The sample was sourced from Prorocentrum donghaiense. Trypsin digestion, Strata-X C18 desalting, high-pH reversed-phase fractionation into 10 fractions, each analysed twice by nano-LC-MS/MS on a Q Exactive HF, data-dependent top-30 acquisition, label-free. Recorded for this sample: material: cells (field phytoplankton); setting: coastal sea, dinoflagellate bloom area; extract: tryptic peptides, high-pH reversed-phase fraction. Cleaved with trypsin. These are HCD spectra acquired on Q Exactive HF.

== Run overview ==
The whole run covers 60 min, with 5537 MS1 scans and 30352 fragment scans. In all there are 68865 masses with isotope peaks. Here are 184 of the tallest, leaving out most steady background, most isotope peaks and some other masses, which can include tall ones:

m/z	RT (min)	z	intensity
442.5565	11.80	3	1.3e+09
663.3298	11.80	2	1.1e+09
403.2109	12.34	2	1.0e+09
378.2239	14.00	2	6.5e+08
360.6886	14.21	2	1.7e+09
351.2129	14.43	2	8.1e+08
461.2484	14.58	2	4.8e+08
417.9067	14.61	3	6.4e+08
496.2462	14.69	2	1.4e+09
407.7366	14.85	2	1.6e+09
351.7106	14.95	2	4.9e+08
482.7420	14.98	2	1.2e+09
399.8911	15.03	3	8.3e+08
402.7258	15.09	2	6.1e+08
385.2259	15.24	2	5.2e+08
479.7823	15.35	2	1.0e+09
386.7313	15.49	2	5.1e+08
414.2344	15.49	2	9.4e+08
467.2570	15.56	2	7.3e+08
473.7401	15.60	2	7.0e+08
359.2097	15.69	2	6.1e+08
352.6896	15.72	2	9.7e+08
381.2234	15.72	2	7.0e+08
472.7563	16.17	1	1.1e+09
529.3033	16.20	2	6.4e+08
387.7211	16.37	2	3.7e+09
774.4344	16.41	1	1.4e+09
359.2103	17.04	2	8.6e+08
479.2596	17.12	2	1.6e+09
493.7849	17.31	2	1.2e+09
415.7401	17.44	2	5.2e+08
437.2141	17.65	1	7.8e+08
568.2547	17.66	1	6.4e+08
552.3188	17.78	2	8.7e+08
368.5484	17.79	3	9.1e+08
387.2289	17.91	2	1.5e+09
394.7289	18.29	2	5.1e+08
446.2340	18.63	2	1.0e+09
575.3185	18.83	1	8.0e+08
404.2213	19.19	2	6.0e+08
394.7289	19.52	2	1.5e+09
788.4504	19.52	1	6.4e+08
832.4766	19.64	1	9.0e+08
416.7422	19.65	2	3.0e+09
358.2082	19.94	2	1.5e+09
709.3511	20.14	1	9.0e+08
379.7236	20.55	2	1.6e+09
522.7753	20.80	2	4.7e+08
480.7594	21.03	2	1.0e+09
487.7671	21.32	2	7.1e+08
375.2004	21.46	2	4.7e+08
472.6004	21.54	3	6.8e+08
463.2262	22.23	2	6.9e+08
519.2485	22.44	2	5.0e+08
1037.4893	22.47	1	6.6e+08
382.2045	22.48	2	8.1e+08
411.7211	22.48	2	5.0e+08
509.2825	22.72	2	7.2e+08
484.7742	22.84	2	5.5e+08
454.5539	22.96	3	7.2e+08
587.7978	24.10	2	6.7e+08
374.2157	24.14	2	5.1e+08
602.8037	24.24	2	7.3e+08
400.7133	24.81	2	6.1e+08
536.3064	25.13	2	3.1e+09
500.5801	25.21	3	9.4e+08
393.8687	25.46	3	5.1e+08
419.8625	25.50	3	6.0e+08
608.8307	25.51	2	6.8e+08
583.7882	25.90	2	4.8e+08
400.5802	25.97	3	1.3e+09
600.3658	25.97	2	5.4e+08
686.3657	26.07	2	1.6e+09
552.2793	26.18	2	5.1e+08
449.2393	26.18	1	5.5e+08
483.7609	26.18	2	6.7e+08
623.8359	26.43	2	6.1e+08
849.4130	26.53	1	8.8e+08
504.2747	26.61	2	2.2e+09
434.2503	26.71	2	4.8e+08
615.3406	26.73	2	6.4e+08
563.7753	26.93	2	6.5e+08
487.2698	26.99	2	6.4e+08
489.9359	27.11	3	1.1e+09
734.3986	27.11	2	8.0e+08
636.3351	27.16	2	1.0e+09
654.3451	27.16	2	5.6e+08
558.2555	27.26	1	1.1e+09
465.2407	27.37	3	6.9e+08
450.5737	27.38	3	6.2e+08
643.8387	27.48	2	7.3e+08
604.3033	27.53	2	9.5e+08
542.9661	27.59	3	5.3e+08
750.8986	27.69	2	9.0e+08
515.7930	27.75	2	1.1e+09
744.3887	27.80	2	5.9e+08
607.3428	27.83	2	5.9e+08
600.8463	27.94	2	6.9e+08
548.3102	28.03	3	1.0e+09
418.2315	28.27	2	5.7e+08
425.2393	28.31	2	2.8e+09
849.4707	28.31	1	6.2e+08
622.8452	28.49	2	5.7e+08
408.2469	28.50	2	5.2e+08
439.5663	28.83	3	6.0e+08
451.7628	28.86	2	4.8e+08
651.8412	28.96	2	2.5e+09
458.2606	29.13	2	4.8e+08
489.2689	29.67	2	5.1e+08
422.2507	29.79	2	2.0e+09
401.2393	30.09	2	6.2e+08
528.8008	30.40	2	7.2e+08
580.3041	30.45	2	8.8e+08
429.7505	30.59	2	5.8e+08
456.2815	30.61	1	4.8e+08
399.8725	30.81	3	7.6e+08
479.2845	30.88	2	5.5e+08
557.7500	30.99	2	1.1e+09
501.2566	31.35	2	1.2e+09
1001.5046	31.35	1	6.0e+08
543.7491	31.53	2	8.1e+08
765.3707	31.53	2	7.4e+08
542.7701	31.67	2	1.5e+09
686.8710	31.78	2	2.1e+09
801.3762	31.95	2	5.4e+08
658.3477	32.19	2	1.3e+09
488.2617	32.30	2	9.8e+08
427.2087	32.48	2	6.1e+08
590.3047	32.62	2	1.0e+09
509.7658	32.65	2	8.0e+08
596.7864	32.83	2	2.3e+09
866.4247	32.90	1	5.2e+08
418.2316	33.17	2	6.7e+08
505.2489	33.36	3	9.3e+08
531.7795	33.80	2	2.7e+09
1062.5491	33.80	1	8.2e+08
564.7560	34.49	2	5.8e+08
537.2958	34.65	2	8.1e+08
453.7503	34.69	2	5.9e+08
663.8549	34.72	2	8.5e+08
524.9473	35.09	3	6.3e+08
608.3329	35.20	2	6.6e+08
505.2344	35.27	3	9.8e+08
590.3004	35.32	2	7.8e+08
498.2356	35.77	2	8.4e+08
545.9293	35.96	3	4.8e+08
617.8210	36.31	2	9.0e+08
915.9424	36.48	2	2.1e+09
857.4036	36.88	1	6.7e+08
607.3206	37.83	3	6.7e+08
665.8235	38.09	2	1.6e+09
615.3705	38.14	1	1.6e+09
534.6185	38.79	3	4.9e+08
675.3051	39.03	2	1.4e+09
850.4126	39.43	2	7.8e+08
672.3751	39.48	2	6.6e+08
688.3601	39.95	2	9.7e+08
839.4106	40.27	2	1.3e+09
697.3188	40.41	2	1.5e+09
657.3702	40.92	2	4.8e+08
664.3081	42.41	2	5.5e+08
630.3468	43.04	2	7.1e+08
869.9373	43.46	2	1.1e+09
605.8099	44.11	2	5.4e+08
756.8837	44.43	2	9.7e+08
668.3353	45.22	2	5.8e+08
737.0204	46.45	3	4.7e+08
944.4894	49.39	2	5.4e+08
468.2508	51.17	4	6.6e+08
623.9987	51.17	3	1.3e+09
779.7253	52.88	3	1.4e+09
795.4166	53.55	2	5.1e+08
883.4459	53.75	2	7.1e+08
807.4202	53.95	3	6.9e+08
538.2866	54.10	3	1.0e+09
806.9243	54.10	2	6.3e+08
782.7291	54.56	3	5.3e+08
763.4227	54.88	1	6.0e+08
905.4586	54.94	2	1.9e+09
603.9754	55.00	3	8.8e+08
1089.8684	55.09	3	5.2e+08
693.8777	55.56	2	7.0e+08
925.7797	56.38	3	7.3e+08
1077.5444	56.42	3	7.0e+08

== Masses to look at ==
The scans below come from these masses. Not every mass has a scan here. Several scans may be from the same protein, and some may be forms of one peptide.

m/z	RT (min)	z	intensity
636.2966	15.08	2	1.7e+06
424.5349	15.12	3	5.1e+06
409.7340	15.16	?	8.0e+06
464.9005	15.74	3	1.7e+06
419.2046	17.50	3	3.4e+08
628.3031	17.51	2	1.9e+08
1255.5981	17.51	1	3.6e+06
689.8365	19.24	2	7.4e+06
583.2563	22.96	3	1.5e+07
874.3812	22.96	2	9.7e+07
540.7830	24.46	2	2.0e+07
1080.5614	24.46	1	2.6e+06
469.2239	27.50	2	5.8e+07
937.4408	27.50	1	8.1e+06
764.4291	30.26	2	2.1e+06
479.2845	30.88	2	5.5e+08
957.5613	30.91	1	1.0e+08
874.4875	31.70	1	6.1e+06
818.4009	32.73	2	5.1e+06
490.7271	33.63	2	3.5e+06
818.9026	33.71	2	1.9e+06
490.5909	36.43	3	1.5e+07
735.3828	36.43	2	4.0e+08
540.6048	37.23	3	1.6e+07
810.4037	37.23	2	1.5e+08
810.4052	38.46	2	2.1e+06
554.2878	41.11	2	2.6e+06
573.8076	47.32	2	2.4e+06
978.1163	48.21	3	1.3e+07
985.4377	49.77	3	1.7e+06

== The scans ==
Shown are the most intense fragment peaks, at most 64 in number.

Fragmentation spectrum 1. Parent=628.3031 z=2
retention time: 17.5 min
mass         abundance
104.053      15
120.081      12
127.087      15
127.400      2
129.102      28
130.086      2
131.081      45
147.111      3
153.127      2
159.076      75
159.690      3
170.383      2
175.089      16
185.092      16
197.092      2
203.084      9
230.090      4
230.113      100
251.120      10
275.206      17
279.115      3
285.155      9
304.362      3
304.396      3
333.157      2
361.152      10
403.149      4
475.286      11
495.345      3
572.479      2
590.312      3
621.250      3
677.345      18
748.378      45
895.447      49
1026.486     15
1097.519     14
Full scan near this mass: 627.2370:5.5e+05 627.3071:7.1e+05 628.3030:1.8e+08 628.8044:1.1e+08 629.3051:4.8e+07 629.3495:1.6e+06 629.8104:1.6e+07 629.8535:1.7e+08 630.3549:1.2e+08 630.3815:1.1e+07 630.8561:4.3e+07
Leading candidate: SAAMFASDAEKK (near certain, 99%)
Peaks accounted for: 147.111 (y1), 275.206 (y2), 475.286 (y4), 590.312 (y5), 677.345 (y6), 748.378 (y7), 895.447 (y8), 1026.486 (y9), 1097.519 (y10), 159.076 (b2), 230.113 (b3), 361.152 (b4), 129.102 (y1-H2O), 130.086 (y1-NH3), 131.081 (a2), 333.157 (a4), 175.089 (AM-CO internal), 203.084 (AM internal), 251.120 (MF-CO internal), 279.115 (MF internal), 104.053 (imm(M)), 120.081 (imm(F))

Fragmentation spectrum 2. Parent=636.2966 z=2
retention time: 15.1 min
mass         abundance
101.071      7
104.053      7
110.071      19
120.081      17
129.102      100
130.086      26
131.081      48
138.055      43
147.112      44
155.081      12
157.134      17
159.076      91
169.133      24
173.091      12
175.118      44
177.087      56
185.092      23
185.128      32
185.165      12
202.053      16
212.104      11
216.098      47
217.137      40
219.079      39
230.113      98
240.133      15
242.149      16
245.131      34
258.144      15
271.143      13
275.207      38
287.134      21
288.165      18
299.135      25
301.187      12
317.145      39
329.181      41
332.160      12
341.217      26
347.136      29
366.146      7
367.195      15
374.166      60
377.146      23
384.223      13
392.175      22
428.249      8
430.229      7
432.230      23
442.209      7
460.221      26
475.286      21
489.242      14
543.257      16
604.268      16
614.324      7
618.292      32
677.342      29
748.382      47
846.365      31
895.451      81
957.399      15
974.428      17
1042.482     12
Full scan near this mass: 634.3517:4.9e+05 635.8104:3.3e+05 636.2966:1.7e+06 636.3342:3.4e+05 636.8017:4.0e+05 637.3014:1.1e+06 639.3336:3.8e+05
Relative to scan 1, the neutral mass is about 15.99 Da heavier. Shared peaks include scan 1's b2, b3, y1, y2, y4, y6, y7 and y8. Moved by the same mass: that scan's b4 to 377.146, y9 to 1042.482.
Leading candidate: SAAM(ox)FASDAEKK (very likely, 90%)
Peaks accounted for: 147.112 (y1), 275.207 (y2), 475.286 (y4), 677.342 (y6), 748.382 (y7), 895.451 (y8), 1042.482 (y9), 159.076 (b2), 230.113 (b3), 377.146 (b4), 129.102 (y1-H2O), 130.086 (y1-NH3), 212.104 (b3-H2O), 460.221 (b5-CH4SO), 131.081 (a2), 329.181 (AEK internal), 366.146 (AM(ox)F internal), 104.053 (imm(M)), 120.081 (imm(F))

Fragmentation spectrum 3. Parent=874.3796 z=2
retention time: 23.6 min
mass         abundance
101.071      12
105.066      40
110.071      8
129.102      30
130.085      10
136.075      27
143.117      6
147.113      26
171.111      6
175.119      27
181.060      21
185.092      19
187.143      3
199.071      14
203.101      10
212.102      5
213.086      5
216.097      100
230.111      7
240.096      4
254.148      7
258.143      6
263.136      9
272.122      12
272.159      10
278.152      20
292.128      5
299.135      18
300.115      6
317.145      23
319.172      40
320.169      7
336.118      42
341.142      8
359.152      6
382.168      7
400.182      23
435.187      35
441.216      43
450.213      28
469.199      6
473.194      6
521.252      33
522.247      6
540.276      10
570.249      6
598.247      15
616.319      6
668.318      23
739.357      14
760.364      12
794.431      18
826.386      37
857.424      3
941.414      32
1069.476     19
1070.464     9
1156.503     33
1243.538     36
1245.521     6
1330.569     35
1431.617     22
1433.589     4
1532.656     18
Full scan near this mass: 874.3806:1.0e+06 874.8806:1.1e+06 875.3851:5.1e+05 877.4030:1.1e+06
Leading candidate: SQTTSSSQDSAFAMGSR (near certain, 99%)
Peaks accounted for: 175.119 (y1), 319.172 (y3), 450.213 (y4), 521.252 (y5), 668.318 (y6), 739.357 (y7), 826.386 (y8), 941.414 (y9), 1069.476 (y10), 1156.503 (y11), 1243.538 (y12), 1330.569 (y13), 1431.617 (y14), 1532.656 (y15), 216.097 (b2), 317.145 (b3), 570.249 (y11-NH3++), 199.071 (b2-NH3), 299.135 (b3-H2O), 300.115 (b3-NH3), 400.182 (b4-H2O), 185.092 (TT-H2O internal), 203.101 (TT internal), 212.102 (QT-H2O internal), 230.111 (QT internal), 101.071 (imm(Q))

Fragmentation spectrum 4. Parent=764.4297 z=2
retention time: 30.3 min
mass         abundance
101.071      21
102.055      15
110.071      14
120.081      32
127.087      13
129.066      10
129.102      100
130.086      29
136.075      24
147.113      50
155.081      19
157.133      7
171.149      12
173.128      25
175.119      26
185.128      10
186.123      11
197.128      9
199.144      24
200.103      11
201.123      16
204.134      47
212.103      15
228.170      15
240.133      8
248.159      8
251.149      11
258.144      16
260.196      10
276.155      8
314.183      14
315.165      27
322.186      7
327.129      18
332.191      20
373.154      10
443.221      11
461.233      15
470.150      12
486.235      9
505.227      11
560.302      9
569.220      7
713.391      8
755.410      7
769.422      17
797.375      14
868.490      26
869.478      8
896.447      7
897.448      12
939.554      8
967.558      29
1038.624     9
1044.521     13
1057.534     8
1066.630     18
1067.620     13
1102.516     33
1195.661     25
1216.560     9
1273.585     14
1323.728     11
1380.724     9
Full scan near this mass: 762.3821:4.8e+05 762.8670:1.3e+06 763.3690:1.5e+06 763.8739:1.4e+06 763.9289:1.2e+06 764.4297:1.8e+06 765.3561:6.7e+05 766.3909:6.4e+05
Leading candidate: RIQELEVVVEQGK picked at isotope +1 (near certain, 99%)
Peaks accounted for: 147.113 (y1), 204.134 (y2), 332.191 (y3), 461.233 (y4), 560.302 (y5), 769.422 (b6), 868.490 (b7), 967.558 (b8), 1066.630 (b9), 1195.661 (b10), 1323.728 (b11), 1380.724 (b12), 129.102 (y1-H2O), 130.086 (y1-NH3), 186.123 (y2-H2O), 314.183 (y3-H2O), 315.165 (y3-NH3), 443.221 (y4-H2O), 869.478 (y8-H2O), 1038.624 (a9), 755.410 (precursor-NH3++), 101.071 (imm(Q)), 102.055 (imm(E))

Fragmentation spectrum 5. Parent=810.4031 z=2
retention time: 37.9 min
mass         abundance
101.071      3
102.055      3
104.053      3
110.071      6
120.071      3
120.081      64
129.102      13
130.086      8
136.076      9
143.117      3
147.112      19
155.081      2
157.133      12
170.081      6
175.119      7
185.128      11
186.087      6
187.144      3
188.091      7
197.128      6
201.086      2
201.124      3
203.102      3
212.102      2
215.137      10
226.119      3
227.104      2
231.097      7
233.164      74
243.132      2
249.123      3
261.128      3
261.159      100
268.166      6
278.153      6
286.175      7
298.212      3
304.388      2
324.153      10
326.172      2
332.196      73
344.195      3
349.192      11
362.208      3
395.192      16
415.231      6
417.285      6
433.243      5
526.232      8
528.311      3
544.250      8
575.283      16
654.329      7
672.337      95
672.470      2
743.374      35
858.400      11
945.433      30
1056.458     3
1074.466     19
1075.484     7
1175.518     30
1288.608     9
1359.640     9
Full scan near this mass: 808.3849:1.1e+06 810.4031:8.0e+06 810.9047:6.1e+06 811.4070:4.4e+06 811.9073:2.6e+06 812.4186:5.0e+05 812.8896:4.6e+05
Leading candidate: FLALTESDAPPEAMK (near certain, 99%)
Peaks accounted for: 147.112 (y1), 278.153 (y2), 349.192 (y3), 575.283 (y5), 672.337 (y6), 743.374 (y7), 858.400 (y8), 945.433 (y9), 1074.466 (y10), 1175.518 (y11), 1288.608 (y12), 1359.640 (y13), 261.159 (b2), 332.196 (b3), 129.102 (y1-H2O), 130.086 (y1-NH3), 261.128 (y2-NH3), 654.329 (y6-H2O), 1056.458 (y10-H2O), 528.311 (b5-H2O), 233.164 (a2), 157.133 (LA-CO internal), 185.128 (LA internal), 187.144 (LT-CO internal), 197.128 (LT-H2O internal), 201.086 (EA internal), 203.102 (TE-CO internal), 215.137 (LT internal), 227.104 (PE internal), 231.097 (TE internal), 268.166 (ALT-H2O internal), 286.175 (ALT internal), 298.212 (LAL internal), 324.153 (PPE internal), 395.192 (APPE internal), 526.232 (PPEAM internal), 102.055 (imm(E)), 104.053 (imm(M)), 120.081 (imm(F))

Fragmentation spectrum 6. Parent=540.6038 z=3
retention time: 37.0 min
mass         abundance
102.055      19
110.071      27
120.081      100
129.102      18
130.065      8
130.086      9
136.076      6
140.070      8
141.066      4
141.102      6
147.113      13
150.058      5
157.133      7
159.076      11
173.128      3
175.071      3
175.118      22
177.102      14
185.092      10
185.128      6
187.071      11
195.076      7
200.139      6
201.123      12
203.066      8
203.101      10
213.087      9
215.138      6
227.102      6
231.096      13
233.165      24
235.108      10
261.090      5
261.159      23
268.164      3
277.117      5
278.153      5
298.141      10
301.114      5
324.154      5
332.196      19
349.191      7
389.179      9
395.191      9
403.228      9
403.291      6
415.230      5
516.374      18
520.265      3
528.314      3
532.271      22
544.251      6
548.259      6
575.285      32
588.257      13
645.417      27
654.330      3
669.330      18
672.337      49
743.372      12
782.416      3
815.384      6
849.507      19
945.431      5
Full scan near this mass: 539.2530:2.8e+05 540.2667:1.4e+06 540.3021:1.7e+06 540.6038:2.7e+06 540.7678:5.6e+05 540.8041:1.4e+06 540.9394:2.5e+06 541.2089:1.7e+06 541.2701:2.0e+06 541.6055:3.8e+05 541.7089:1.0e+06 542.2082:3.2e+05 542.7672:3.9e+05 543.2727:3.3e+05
Same neutral mass as scan 5, in a different charge state. Shared peaks include scan 5's b3, y1, y2, y3, y5, y6, y7 and y9.
Leading candidate: FLALTESDAPPEAMK (near certain, 99%)
Peaks accounted for: 147.113 (y1), 278.153 (y2), 349.191 (y3), 575.285 (y5), 672.337 (y6), 743.372 (y7), 945.431 (y9), 261.159 (b2), 332.196 (b3), 129.102 (y1-H2O), 130.086 (y1-NH3), 654.330 (y6-H2O), 528.314 (b5-H2O), 233.165 (a2), 157.133 (LA-CO internal), 159.076 (DA-CO internal), 175.071 (SD-CO internal), 185.128 (LA internal), 187.071 (DA internal), 203.066 (SD internal), 203.101 (TE-CO internal), 213.087 (TE-H2O internal), 215.138 (LT internal), 227.102 (PE internal), 231.096 (TE internal), 298.141 (PEA internal), 324.154 (PPE internal), 395.191 (APPE internal), 102.055 (imm(E)), 120.081 (imm(F))

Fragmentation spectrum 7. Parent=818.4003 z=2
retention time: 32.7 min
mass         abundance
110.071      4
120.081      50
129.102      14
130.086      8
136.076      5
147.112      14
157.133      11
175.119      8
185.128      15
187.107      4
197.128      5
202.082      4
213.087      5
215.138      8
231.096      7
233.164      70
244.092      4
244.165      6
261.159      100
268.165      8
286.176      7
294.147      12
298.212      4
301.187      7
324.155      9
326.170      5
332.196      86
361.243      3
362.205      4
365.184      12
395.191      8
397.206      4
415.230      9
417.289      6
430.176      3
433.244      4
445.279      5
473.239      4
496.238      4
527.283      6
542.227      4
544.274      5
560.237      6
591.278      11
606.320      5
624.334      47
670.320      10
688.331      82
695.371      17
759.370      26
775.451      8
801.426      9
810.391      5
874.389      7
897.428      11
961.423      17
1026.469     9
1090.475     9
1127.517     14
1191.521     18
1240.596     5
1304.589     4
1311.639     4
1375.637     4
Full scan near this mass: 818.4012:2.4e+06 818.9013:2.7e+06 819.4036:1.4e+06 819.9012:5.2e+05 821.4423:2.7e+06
Against scan 5, the neutral mass is about 15.99 Da heavier. Recurring here: that scan's b2, b3 and y1. Shifted by that mass: scan 5's y2 to 294.147, y3 to 365.184, y5 to 591.278, y6 to 688.331, y7 to 759.370.
Leading candidate: FLALTESDAPPEAM(ox)K (near certain, 99%)
Peaks accounted for: 147.112 (y1), 294.147 (y2), 365.184 (y3), 591.278 (y5), 688.331 (y6), 759.370 (y7), 874.389 (y8), 961.423 (y9), 1090.475 (y10), 1191.521 (y11), 1304.589 (y12), 1375.637 (y13), 261.159 (b2), 332.196 (b3), 445.279 (b4), 129.102 (y1-H2O), 130.086 (y1-NH3), 301.187 (y3-CH4SO), 527.283 (y5-CH4SO), 624.334 (y6-CH4SO), 670.320 (y6-H2O), 695.371 (y7-CH4SO), 897.428 (y9-CH4SO), 1026.469 (y10-CH4SO), 1127.517 (y11-CH4SO), 1240.596 (y12-CH4SO), 1311.639 (y13-CH4SO), 233.164 (a2), 157.133 (LA-CO internal), 185.128 (LA internal), 197.128 (LT-H2O internal), 213.087 (TE-H2O internal), 215.138 (LT internal), 231.096 (TE internal), 268.165 (ALT-H2O internal), 286.176 (ALT internal), 298.212 (LAL internal), 324.155 (PPE internal), 395.191 (APPE internal), 542.227 (PPEAM(ox) internal), 120.081 (imm(F))

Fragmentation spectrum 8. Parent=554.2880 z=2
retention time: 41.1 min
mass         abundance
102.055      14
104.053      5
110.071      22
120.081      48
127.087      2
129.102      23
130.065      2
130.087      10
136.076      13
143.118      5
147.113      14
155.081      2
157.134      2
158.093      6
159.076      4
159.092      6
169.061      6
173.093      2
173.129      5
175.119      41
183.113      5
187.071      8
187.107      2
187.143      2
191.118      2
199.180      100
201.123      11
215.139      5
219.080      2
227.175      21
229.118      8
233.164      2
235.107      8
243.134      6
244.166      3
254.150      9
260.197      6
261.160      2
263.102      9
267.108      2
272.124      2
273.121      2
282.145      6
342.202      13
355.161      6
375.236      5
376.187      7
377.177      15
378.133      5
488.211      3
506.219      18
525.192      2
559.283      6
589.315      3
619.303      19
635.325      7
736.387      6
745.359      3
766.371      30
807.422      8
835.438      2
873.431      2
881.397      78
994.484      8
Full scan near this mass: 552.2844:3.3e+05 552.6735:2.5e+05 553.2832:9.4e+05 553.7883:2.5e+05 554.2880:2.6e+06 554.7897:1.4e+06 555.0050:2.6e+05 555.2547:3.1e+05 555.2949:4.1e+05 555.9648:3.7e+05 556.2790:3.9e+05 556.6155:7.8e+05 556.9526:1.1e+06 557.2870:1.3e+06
Leading candidate: EGIAFDDVLK picked at isotope +1 (very likely, 90%)
Peaks accounted for: 147.113 (y1), 260.197 (y2), 589.315 (y5), 736.387 (y6), 807.422 (y7), 187.071 (b2), 129.102 (y1-H2O), 130.087 (y1-NH3), 169.061 (b2-H2O), 282.145 (b3-H2O), 102.055 (a1), 159.076 (a2), 120.081 (imm(F))

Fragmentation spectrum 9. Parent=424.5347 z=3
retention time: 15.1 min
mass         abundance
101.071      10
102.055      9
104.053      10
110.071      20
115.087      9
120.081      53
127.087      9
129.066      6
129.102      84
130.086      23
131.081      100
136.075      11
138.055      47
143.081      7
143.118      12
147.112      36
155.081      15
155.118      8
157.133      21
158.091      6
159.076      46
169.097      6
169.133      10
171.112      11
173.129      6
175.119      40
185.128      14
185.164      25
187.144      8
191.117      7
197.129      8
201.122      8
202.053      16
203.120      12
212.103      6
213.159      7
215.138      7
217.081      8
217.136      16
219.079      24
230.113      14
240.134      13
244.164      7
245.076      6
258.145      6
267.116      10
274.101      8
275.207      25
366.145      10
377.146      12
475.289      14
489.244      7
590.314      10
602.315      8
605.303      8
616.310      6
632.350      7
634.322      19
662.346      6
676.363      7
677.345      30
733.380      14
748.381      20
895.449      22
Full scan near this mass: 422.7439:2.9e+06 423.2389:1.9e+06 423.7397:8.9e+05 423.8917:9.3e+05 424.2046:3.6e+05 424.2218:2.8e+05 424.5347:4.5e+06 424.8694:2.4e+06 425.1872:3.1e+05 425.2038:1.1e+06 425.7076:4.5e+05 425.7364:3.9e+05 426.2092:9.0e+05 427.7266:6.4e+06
Same neutral mass as scan 2, in a different charge state and at about the same time. The peaks in common include that scan's b3, b4, y1, y2, y4, y6, y7 and y8.
Leading candidate: SAAM(ox)FASDAEKK (near certain, 99%)
Peaks accounted for: 147.112 (y1), 275.207 (y2), 475.289 (y4), 590.314 (y5), 677.345 (y6), 748.381 (y7), 895.449 (y8), 159.076 (b2), 230.113 (b3), 377.146 (b4), 129.102 (y1-H2O), 130.086 (y1-NH3), 212.103 (b3-H2O), 131.081 (a2), 274.101 (ASD internal), 366.145 (AM(ox)F internal), 102.055 (imm(E)), 104.053 (imm(M)), 120.081 (imm(F))

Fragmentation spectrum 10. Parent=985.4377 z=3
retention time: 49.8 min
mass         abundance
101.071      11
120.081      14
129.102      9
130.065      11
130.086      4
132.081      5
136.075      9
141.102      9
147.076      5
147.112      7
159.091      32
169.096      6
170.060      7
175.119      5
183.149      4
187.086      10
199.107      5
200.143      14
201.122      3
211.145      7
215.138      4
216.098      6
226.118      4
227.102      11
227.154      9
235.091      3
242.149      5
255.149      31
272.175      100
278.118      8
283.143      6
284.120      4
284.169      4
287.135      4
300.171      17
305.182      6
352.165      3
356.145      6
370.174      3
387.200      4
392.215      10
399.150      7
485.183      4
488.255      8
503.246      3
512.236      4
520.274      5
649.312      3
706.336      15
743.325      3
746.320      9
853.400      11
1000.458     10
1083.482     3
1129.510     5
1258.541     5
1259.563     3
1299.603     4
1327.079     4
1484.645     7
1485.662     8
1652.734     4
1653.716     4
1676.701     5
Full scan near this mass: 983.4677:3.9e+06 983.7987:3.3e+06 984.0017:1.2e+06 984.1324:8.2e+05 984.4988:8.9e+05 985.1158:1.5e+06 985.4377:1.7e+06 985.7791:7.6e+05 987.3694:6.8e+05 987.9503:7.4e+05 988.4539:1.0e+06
Leading candidate: no peptide assigned

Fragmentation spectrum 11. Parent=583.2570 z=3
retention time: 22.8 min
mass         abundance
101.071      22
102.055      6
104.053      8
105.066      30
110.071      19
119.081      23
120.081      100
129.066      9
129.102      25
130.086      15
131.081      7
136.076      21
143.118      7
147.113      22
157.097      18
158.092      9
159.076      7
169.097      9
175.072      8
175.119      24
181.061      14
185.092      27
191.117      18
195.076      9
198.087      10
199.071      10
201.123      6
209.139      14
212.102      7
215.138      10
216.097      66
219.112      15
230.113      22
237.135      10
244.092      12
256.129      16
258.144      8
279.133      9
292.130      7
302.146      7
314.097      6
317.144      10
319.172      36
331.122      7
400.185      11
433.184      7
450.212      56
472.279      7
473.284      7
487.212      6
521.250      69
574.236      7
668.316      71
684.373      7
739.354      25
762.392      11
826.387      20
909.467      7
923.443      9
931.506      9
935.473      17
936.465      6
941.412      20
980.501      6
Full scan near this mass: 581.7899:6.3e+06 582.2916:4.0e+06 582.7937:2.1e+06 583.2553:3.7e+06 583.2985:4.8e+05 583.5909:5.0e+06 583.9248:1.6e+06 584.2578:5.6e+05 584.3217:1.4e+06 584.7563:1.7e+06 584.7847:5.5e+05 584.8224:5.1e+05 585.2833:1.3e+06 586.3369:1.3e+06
The same neutral mass as scan 3, in a different charge state. Recurring here: scan 3's y1, y3, y4, y5, y6, y7, y8 and y9.
Leading candidate: SQTTSSSQDSAFAMGSR (near certain, 99%)
Peaks accounted for: 175.119 (y1), 319.172 (y3), 450.212 (y4), 521.250 (y5), 668.316 (y6), 739.354 (y7), 826.387 (y8), 941.412 (y9), 216.097 (b2), 317.144 (b3), 158.092 (y1-NH3), 302.146 (y3-NH3), 433.184 (y4-NH3), 198.087 (b2-H2O), 199.071 (b2-NH3), 400.185 (b4-H2O), 487.212 (b5-H2O), 131.081 (SA-CO internal), 159.076 (SA internal), 175.072 (SS internal), 191.117 (AF-CO internal), 212.102 (QT-H2O internal), 219.112 (AF internal), 230.113 (QT internal), 244.092 (QD internal), 331.122 (SQD internal), 101.071 (imm(Q)), 104.053 (imm(M)), 120.081 (imm(F))

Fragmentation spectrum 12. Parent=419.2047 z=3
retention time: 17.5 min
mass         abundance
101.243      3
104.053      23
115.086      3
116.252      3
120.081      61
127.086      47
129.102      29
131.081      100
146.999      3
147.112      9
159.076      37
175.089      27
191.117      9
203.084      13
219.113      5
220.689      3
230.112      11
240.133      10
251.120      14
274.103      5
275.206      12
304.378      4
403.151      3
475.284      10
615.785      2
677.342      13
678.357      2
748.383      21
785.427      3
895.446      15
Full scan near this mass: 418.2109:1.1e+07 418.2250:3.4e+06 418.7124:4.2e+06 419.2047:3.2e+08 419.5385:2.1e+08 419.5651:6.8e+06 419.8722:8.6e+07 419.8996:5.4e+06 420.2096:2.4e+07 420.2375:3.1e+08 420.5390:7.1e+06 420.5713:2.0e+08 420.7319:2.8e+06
Same neutral mass as scan 1, in a different charge state and at about the same time. The peaks in common include scan 1's b2, b3, y1, y2, y4, y6, y7 and y8.
Leading candidate: SAAMFASDAEKK (near certain, 99%)
Peaks accounted for: 147.112 (y1), 275.206 (y2), 475.284 (y4), 677.342 (y6), 748.383 (y7), 895.446 (y8), 159.076 (b2), 230.112 (b3), 129.102 (y1-H2O), 131.081 (a2), 175.089 (AM-CO internal), 191.117 (FA-CO internal), 203.084 (AM internal), 219.113 (FA internal), 274.103 (ASD internal), 104.053 (imm(M)), 120.081 (imm(F))

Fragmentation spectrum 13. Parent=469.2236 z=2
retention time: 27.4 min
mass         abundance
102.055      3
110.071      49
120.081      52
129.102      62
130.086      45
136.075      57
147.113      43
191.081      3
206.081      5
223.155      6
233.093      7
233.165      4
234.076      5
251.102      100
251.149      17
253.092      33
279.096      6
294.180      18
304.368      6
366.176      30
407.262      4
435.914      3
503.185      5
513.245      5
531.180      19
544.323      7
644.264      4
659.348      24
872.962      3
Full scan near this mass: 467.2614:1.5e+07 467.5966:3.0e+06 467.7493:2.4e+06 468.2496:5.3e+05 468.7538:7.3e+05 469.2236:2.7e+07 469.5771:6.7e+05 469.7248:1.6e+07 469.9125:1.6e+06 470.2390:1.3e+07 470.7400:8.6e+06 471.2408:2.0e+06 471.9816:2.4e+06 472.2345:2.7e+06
Leading candidate: DYDHLFK (near certain, 99%)
Peaks accounted for: 147.113 (y1), 294.180 (y2), 407.262 (y3), 544.323 (y4), 659.348 (y5), 279.096 (b2), 531.180 (b4), 644.264 (b5), 129.102 (y1-H2O), 130.086 (y1-NH3), 251.102 (a2), 503.185 (a4), 223.155 (HL-CO internal), 251.149 (HL internal), 253.092 (DH internal), 366.176 (DHL internal), 513.245 (DHLF internal), 110.071 (imm(H)), 120.081 (imm(F)), 136.075 (imm(Y))

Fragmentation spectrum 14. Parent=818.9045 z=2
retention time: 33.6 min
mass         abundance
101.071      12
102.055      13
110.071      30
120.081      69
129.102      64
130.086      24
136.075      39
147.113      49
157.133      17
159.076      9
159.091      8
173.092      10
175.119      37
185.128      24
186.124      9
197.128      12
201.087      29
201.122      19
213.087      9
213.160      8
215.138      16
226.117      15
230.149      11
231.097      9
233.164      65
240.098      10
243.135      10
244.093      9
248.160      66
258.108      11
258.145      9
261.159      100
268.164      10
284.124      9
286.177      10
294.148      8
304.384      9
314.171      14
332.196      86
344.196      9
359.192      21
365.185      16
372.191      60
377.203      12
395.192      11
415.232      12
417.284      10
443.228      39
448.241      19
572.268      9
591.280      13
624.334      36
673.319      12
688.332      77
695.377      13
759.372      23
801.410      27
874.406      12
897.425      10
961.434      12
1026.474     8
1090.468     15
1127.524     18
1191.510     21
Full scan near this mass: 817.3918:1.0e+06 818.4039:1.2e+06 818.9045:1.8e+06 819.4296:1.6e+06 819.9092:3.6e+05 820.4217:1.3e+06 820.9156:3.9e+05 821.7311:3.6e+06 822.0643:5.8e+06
Leading candidate: FLALTESDAPPEAM(ox)K picked at isotope +1 (near certain, 99%)
Peaks accounted for: 147.113 (y1), 294.148 (y2), 365.185 (y3), 591.280 (y5), 688.332 (y6), 759.372 (y7), 961.434 (y9), 1090.468 (y10), 1191.510 (y11), 261.159 (b2), 332.196 (b3), 129.102 (y1-H2O), 130.086 (y1-NH3), 230.149 (y2-CH4SO), 624.334 (y6-CH4SO), 897.425 (y9-CH4SO), 1026.474 (y10-CH4SO), 1127.524 (y11-CH4SO), 233.164 (a2), 268.164 (ALT-H2O internal), 284.124 (DAP internal), 286.177 (ALT internal), 395.192 (APPE internal), 102.055 (imm(E)), 120.081 (imm(F))

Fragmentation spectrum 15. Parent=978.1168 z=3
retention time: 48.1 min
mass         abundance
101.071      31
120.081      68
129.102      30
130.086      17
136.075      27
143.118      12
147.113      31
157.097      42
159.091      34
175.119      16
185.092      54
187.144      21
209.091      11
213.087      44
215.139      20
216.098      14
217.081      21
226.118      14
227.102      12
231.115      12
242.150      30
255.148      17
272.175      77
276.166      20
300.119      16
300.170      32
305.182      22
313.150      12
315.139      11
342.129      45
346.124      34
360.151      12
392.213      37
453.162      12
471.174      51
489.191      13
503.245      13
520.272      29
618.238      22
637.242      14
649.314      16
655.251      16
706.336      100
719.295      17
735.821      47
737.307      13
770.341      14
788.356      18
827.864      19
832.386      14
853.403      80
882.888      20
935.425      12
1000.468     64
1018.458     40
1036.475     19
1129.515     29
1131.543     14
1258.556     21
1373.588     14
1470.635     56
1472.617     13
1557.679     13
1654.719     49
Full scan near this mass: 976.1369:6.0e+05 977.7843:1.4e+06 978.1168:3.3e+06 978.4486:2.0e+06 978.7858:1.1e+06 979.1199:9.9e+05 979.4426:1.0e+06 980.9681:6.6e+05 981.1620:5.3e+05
Leading candidate: WISEGSEFTIQPSPDEEFFGEQSGTK (very likely, 90%)
Peaks accounted for: 147.113 (y1), 305.182 (y3), 392.213 (y4), 520.272 (y5), 649.314 (y6), 706.336 (y7), 853.403 (y8), 1000.468 (y9), 1129.515 (y10), 1258.556 (y11), 1373.588 (y12), 1470.635 (y13), 735.821 (y13++), 1557.679 (y14), 1654.719 (y15), 827.864 (y15++), 300.170 (b2), 129.102 (y1-H2O), 130.086 (y1-NH3), 503.245 (y5-NH3), 882.888 (y16-H2O++), 272.175 (a2), 157.097 (PS-CO internal), 185.092 (PS internal), 187.144 (TI-CO internal), 213.087 (PD internal), 215.139 (TI internal), 216.098 (QS internal), 217.081 (SE internal), 226.118 (QP internal), 242.150 (IQ internal), 300.119 (SPD internal), 313.150 (QPS internal), 342.129 (PDE internal), 471.174 (PDEE internal), 618.238 (PDEEF internal), 655.251 (PSPDEE internal), 101.071 (imm(Q)), 120.081 (imm(F)), 159.091 (imm(W))

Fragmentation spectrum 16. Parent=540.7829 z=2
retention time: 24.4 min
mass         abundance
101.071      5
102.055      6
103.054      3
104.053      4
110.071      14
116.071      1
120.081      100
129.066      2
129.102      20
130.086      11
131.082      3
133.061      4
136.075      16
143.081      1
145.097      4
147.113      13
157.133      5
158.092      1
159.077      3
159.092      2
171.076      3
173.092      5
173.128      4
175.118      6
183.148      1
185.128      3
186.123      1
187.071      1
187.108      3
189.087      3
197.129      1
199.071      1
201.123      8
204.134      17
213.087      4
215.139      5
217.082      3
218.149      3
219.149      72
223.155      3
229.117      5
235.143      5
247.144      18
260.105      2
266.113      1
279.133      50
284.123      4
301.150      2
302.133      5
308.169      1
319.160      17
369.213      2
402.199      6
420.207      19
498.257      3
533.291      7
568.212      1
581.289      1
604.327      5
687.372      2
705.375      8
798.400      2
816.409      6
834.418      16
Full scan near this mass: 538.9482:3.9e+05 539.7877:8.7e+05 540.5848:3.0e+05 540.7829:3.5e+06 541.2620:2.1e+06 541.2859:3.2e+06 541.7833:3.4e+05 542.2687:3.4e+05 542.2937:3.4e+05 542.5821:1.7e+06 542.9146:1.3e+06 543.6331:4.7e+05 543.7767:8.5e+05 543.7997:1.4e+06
Leading candidate: FVETALTN(deam)GK (near certain, 99%)
Peaks accounted for: 147.113 (y1), 204.134 (y2), 319.160 (y3), 420.207 (y4), 533.291 (y5), 604.327 (y6), 705.375 (y7), 834.418 (y8), 247.144 (b2), 129.102 (y1-H2O), 130.086 (y1-NH3), 186.123 (y2-H2O), 187.108 (y2-NH3), 301.150 (y3-H2O), 302.133 (y3-NH3), 402.199 (y4-H2O), 816.409 (y8-H2O), 219.149 (a2), 145.097 (TA-CO internal), 157.133 (AL-CO internal), 173.092 (TA internal), 185.128 (AL internal), 189.087 (TN(deam)-CO internal), 197.129 (LT-H2O internal), 199.071 (TN(deam)-H2O internal), 201.123 (VE-CO internal), 215.139 (LT internal), 217.082 (TN(deam) internal), 229.117 (VE internal), 102.055 (imm(E)), 120.081 (imm(F))

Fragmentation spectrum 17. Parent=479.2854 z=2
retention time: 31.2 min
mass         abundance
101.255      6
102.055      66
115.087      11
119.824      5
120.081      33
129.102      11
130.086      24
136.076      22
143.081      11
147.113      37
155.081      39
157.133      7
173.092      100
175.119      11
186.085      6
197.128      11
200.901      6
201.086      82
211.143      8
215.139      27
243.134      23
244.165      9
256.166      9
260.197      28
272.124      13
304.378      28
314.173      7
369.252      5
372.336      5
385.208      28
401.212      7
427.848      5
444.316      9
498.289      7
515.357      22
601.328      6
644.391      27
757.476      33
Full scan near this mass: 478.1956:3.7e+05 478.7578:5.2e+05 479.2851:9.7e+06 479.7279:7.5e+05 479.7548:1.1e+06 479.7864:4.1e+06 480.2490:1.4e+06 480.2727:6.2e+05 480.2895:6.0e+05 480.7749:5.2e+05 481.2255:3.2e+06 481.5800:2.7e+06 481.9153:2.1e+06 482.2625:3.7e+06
Leading candidate: AELEAALIK (very likely, 95%)
Peaks accounted for: 147.113 (y1), 260.197 (y2), 444.316 (y4), 515.357 (y5), 644.391 (y6), 757.476 (y7), 201.086 (b2), 314.173 (b3), 129.102 (y1-H2O), 130.086 (y1-NH3), 173.092 (a2), 115.087 (AA-CO internal), 143.081 (AA internal), 215.139 (EL-CO internal), 243.134 (EL internal), 256.166 (AAL internal), 272.124 (EAA internal), 385.208 (LEAA internal), 102.055 (imm(E))

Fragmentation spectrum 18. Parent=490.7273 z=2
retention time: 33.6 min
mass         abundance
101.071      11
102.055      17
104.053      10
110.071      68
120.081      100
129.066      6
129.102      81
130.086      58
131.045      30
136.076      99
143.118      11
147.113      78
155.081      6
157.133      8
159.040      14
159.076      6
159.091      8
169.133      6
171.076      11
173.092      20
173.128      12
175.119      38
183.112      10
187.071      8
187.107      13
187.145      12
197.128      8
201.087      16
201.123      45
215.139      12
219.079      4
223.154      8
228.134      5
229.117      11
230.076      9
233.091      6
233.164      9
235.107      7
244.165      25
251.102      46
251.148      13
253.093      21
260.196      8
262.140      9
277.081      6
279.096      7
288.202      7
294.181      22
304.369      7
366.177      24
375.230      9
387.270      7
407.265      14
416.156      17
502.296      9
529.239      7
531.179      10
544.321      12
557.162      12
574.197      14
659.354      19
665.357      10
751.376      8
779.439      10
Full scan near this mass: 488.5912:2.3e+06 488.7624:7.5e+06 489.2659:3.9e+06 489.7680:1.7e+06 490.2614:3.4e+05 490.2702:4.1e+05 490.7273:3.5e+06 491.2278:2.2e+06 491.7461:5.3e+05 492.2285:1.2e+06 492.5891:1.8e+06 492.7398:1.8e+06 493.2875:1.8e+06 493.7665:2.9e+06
Relative to scan 13, the neutral mass is about 43.01 Da heavier. Recurring here: that scan's y1, y2, y3, y4 and y5.
Leading candidate: (carb)-DYDHLFK (very likely, 85%)
Peaks accounted for: 147.113 (y1), 294.181 (y2), 407.265 (y3), 544.321 (y4), 659.354 (y5), 159.040 (b1), 129.102 (y1-H2O), 130.086 (y1-NH3), 131.045 (a1), 223.154 (HL-CO internal), 251.102 (YD-CO internal), 251.148 (HL internal), 253.093 (DH internal), 279.096 (YD internal), 366.177 (DHL internal), 416.156 (YDH internal), 529.239 (YDHL internal), 110.071 (imm(H)), 120.081 (imm(F)), 136.076 (imm(Y))

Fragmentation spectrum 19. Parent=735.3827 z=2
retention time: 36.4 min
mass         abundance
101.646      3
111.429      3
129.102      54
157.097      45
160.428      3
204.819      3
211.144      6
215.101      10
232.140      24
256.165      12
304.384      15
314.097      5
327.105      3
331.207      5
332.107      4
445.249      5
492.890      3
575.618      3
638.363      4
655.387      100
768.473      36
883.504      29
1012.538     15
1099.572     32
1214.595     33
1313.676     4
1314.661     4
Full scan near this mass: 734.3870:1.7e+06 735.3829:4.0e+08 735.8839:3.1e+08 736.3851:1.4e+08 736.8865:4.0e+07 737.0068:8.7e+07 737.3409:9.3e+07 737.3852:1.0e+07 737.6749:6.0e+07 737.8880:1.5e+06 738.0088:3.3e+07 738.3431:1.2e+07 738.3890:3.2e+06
Leading candidate: GVVDSEDLPLNVGR (near certain, 99%)
Peaks accounted for: 232.140 (y2), 331.207 (y3), 445.249 (y4), 655.387 (y6), 768.473 (y7), 883.504 (y8), 1012.538 (y9), 1099.572 (y10), 1214.595 (y11), 1313.676 (y12), 157.097 (b2), 256.165 (b3), 638.363 (y6-NH3), 129.102 (a2), 211.144 (LP internal), 215.101 (VD internal), 314.097 (DSE-H2O internal), 332.107 (DSE internal)

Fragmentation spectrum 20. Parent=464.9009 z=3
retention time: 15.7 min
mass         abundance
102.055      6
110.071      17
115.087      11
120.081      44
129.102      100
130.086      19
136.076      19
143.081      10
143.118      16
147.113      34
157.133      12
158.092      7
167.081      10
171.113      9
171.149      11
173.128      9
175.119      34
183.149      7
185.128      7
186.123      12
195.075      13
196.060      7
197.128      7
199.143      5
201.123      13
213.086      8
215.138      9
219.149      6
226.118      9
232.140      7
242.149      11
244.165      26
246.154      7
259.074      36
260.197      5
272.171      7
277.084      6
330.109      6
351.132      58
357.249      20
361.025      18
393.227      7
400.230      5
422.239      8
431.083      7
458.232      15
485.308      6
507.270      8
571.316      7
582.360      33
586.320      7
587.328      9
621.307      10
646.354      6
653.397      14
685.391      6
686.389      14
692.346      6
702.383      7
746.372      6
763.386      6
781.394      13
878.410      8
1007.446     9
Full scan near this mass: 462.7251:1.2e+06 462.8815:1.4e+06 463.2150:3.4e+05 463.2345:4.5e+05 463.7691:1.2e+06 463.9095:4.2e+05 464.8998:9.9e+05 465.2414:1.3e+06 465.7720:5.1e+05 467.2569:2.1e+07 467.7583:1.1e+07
Leading candidate: ISGKEDAANNFAR (near certain, 99%)
Peaks accounted for: 175.119 (y1), 246.154 (y2), 393.227 (y3), 507.270 (y4), 621.307 (y5), 692.346 (y6), 763.386 (y7), 878.410 (y8), 1007.446 (y9), 201.123 (b2), 158.092 (y1-NH3), 746.372 (y7-NH3), 173.128 (a2), 102.055 (imm(E)), 120.081 (imm(F))

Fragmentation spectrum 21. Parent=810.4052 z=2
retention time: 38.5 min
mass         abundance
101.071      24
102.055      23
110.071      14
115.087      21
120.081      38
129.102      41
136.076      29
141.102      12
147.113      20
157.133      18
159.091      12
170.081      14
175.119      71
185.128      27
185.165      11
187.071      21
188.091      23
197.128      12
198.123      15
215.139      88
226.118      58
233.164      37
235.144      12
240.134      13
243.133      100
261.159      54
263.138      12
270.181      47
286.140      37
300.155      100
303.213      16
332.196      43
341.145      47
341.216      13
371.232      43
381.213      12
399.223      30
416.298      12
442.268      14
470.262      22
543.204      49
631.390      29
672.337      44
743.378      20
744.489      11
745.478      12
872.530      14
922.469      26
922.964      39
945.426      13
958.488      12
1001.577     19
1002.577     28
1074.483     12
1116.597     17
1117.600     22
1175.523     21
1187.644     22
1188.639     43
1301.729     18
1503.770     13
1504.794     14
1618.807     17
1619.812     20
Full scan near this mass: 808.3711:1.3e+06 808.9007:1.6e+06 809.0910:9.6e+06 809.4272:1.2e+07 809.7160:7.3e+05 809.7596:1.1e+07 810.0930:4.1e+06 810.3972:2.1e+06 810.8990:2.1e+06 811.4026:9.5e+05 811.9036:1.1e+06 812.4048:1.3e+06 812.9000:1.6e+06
The same precursor as scan 5. Recurring here: that scan's b2, b3, y1, y6, y7, y9, y10 and y11.
Leading candidate: FLALTESDAPPEAMK (near certain, 99%)
Peaks accounted for: 147.113 (y1), 672.337 (y6), 743.378 (y7), 945.426 (y9), 1074.483 (y10), 1175.523 (y11), 261.159 (b2), 332.196 (b3), 129.102 (y1-H2O), 233.164 (a2), 102.055 (imm(E)), 120.081 (imm(F))

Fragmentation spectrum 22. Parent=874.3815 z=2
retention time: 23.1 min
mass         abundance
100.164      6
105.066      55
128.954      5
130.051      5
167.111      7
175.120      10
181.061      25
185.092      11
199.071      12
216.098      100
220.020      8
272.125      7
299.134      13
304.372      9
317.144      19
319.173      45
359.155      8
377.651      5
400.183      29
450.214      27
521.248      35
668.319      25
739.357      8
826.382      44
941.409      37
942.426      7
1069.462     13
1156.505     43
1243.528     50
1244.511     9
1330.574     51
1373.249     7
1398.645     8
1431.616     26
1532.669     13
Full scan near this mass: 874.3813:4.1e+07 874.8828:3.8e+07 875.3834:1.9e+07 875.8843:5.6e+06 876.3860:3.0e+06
Same neutral mass as scan 11, at another charge and at about the same time. The peaks in common include that scan's y1, y3, y4, y5, y6, y7, y8 and y9.
Leading candidate: SQTTSSSQDSAFAMGSR (near certain, 99%)
Peaks accounted for: 175.120 (y1), 319.173 (y3), 450.214 (y4), 521.248 (y5), 668.319 (y6), 739.357 (y7), 826.382 (y8), 941.409 (y9), 1069.462 (y10), 1156.505 (y11), 1243.528 (y12), 1330.574 (y13), 1431.616 (y14), 1532.669 (y15), 216.098 (b2), 317.144 (b3), 199.071 (b2-NH3), 299.134 (b3-H2O), 400.183 (b4-H2O)

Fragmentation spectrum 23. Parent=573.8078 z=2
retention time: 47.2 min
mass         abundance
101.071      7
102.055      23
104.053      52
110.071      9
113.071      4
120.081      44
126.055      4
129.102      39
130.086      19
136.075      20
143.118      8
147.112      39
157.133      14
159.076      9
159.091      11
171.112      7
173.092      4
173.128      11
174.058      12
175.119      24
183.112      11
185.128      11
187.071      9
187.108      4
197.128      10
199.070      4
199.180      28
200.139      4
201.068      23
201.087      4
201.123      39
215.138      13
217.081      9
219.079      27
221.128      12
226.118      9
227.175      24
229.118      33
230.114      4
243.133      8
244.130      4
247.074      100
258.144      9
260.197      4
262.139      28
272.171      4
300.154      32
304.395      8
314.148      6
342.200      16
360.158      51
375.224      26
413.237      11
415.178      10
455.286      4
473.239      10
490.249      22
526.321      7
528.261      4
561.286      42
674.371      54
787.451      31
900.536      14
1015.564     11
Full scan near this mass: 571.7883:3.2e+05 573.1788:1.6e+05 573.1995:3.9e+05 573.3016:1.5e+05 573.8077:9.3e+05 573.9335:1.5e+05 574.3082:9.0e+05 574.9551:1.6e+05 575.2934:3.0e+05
Leading candidate: MDLLIADLDK (near certain, 99%)
Peaks accounted for: 147.112 (y1), 262.139 (y2), 375.224 (y3), 490.249 (y4), 561.286 (y5), 674.371 (y6), 787.451 (y7), 900.536 (y8), 1015.564 (y9), 247.074 (b2), 360.158 (b3), 473.239 (b4), 129.102 (y1-H2O), 130.086 (y1-NH3), 244.130 (y2-H2O), 219.079 (a2), 157.133 (IA-CO internal), 159.076 (AD-CO internal), 185.128 (IA internal), 187.071 (AD internal), 199.180 (LL-CO internal), 201.123 (DL-CO internal), 227.175 (LL internal), 229.118 (DL internal), 300.154 (IAD internal), 342.200 (DLL internal), 413.237 (LIAD internal), 415.178 (ADLD internal), 455.286 (DLLI internal), 104.053 (imm(M))

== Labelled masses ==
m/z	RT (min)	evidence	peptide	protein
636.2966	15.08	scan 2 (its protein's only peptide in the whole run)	SAAM(ox)FASDAEKK	60S ribosomal protein L6 (A0ABN9X559) (rests on one peptide)
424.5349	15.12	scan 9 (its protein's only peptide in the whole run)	SAAM(ox)FASDAEKK	60S ribosomal protein L6 (A0ABN9X559) (rests on one peptide)
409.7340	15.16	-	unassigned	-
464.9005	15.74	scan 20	ISGKEDAANNFAR	Tubulin alpha chain (A0ABN9QL57)
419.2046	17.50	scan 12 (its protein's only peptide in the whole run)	SAAMFASDAEKK	60S ribosomal protein L6 (A0ABN9X559) (rests on one peptide)
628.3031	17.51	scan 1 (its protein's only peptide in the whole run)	SAAMFASDAEKK	60S ribosomal protein L6 (A0ABN9X559) (rests on one peptide)
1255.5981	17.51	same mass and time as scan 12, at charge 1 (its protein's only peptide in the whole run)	SAAMFASDAEKK	60S ribosomal protein L6 (A0ABN9X559) (rests on one peptide)
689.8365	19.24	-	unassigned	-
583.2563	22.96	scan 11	SQTTSSSQDSAFAMGSR	Histidine kinase/HSP90-like ATPase domain-containing protein (A0ABN9X1L7)
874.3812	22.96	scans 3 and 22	SQTTSSSQDSAFAMGSR	Histidine kinase/HSP90-like ATPase domain-containing protein (A0ABN9X1L7)
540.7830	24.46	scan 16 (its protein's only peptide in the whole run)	FVETALTN(deam)GK	Homoserine dehydrogenase (A0ABN9VC85) (rests on one peptide)
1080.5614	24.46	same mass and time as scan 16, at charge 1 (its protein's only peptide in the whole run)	FVETALTN(deam)GK	Homoserine dehydrogenase (A0ABN9VC85) (rests on one peptide)
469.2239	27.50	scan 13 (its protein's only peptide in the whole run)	DYDHLFK	Uncharacterized protein (A0ABN9RNM3) (rests on one peptide)
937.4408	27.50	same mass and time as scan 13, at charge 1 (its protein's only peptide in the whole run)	DYDHLFK	Uncharacterized protein (A0ABN9RNM3) (rests on one peptide)
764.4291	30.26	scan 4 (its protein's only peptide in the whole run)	RIQELEVVVEQGK picked at isotope +1	Cilia- and flagella-associated protein 157 (A0ABN9PEF8) (rests on one peptide)
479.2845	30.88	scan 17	AELEAALIK	Uncharacterized protein (A0ABN9W417)
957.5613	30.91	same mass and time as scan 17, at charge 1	AELEAALIK	Uncharacterized protein (A0ABN9W417)
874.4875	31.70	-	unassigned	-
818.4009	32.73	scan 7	FLALTESDAPPEAM(ox)K	Histidine kinase/HSP90-like ATPase domain-containing protein (A0ABN9X1L7)
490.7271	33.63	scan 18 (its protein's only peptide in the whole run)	(carb)-DYDHLFK	Uncharacterized protein (A0ABN9RNM3) (rests on one peptide)
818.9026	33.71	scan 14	FLALTESDAPPEAM(ox)K picked at isotope +1	Histidine kinase/HSP90-like ATPase domain-containing protein (A0ABN9X1L7)
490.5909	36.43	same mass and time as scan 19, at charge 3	GVVDSEDLPLNVGR	Histidine kinase/HSP90-like ATPase domain-containing protein (A0ABN9X1L7)
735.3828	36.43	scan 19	GVVDSEDLPLNVGR	Histidine kinase/HSP90-like ATPase domain-containing protein (A0ABN9X1L7)
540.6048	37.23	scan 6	FLALTESDAPPEAMK	Histidine kinase/HSP90-like ATPase domain-containing protein (A0ABN9X1L7)
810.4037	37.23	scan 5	FLALTESDAPPEAMK	Histidine kinase/HSP90-like ATPase domain-containing protein (A0ABN9X1L7)
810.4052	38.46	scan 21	FLALTESDAPPEAMK	Histidine kinase/HSP90-like ATPase domain-containing protein (A0ABN9X1L7)
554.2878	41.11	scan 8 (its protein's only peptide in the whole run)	EGIAFDDVLK picked at isotope +1	Homoserine dehydrogenase (A0ABN9VC85) (rests on one peptide)
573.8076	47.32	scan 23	MDLLIADLDK	Uncharacterized protein (A0ABN9W417)
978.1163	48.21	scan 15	WISEGSEFTIQPSPDEEFFGEQSGTK	a variant or close relative of Histidine kinase/HSP90-like ATPase domain-containing protein (A0ABN9X1L7)
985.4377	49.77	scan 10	unassigned	-

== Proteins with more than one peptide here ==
- Scans 3, 5, 6, 7, 11, 14, 15, 19, 21 and 22: 4 peptides of Histidine kinase/HSP90-like ATPase domain-containing protein (PCOR1329_LOCUS72176, A0ABN9X1L7, Prorocentrum cordatum) or of its close relatives.
- Scans 8 and 16: 2 peptides of Homoserine dehydrogenase (PCOR1329_LOCUS56700, A0ABN9VC85, Prorocentrum cordatum). These scans cover residues 53-62 and 136-145 of its 267 residues.
- Scans 17 and 23: 2 peptides of Uncharacterized protein (PCOR1329_LOCUS63806, A0ABN9W417, Prorocentrum cordatum). These scans cover residues 236-245 and 287-295 of its 471 residues.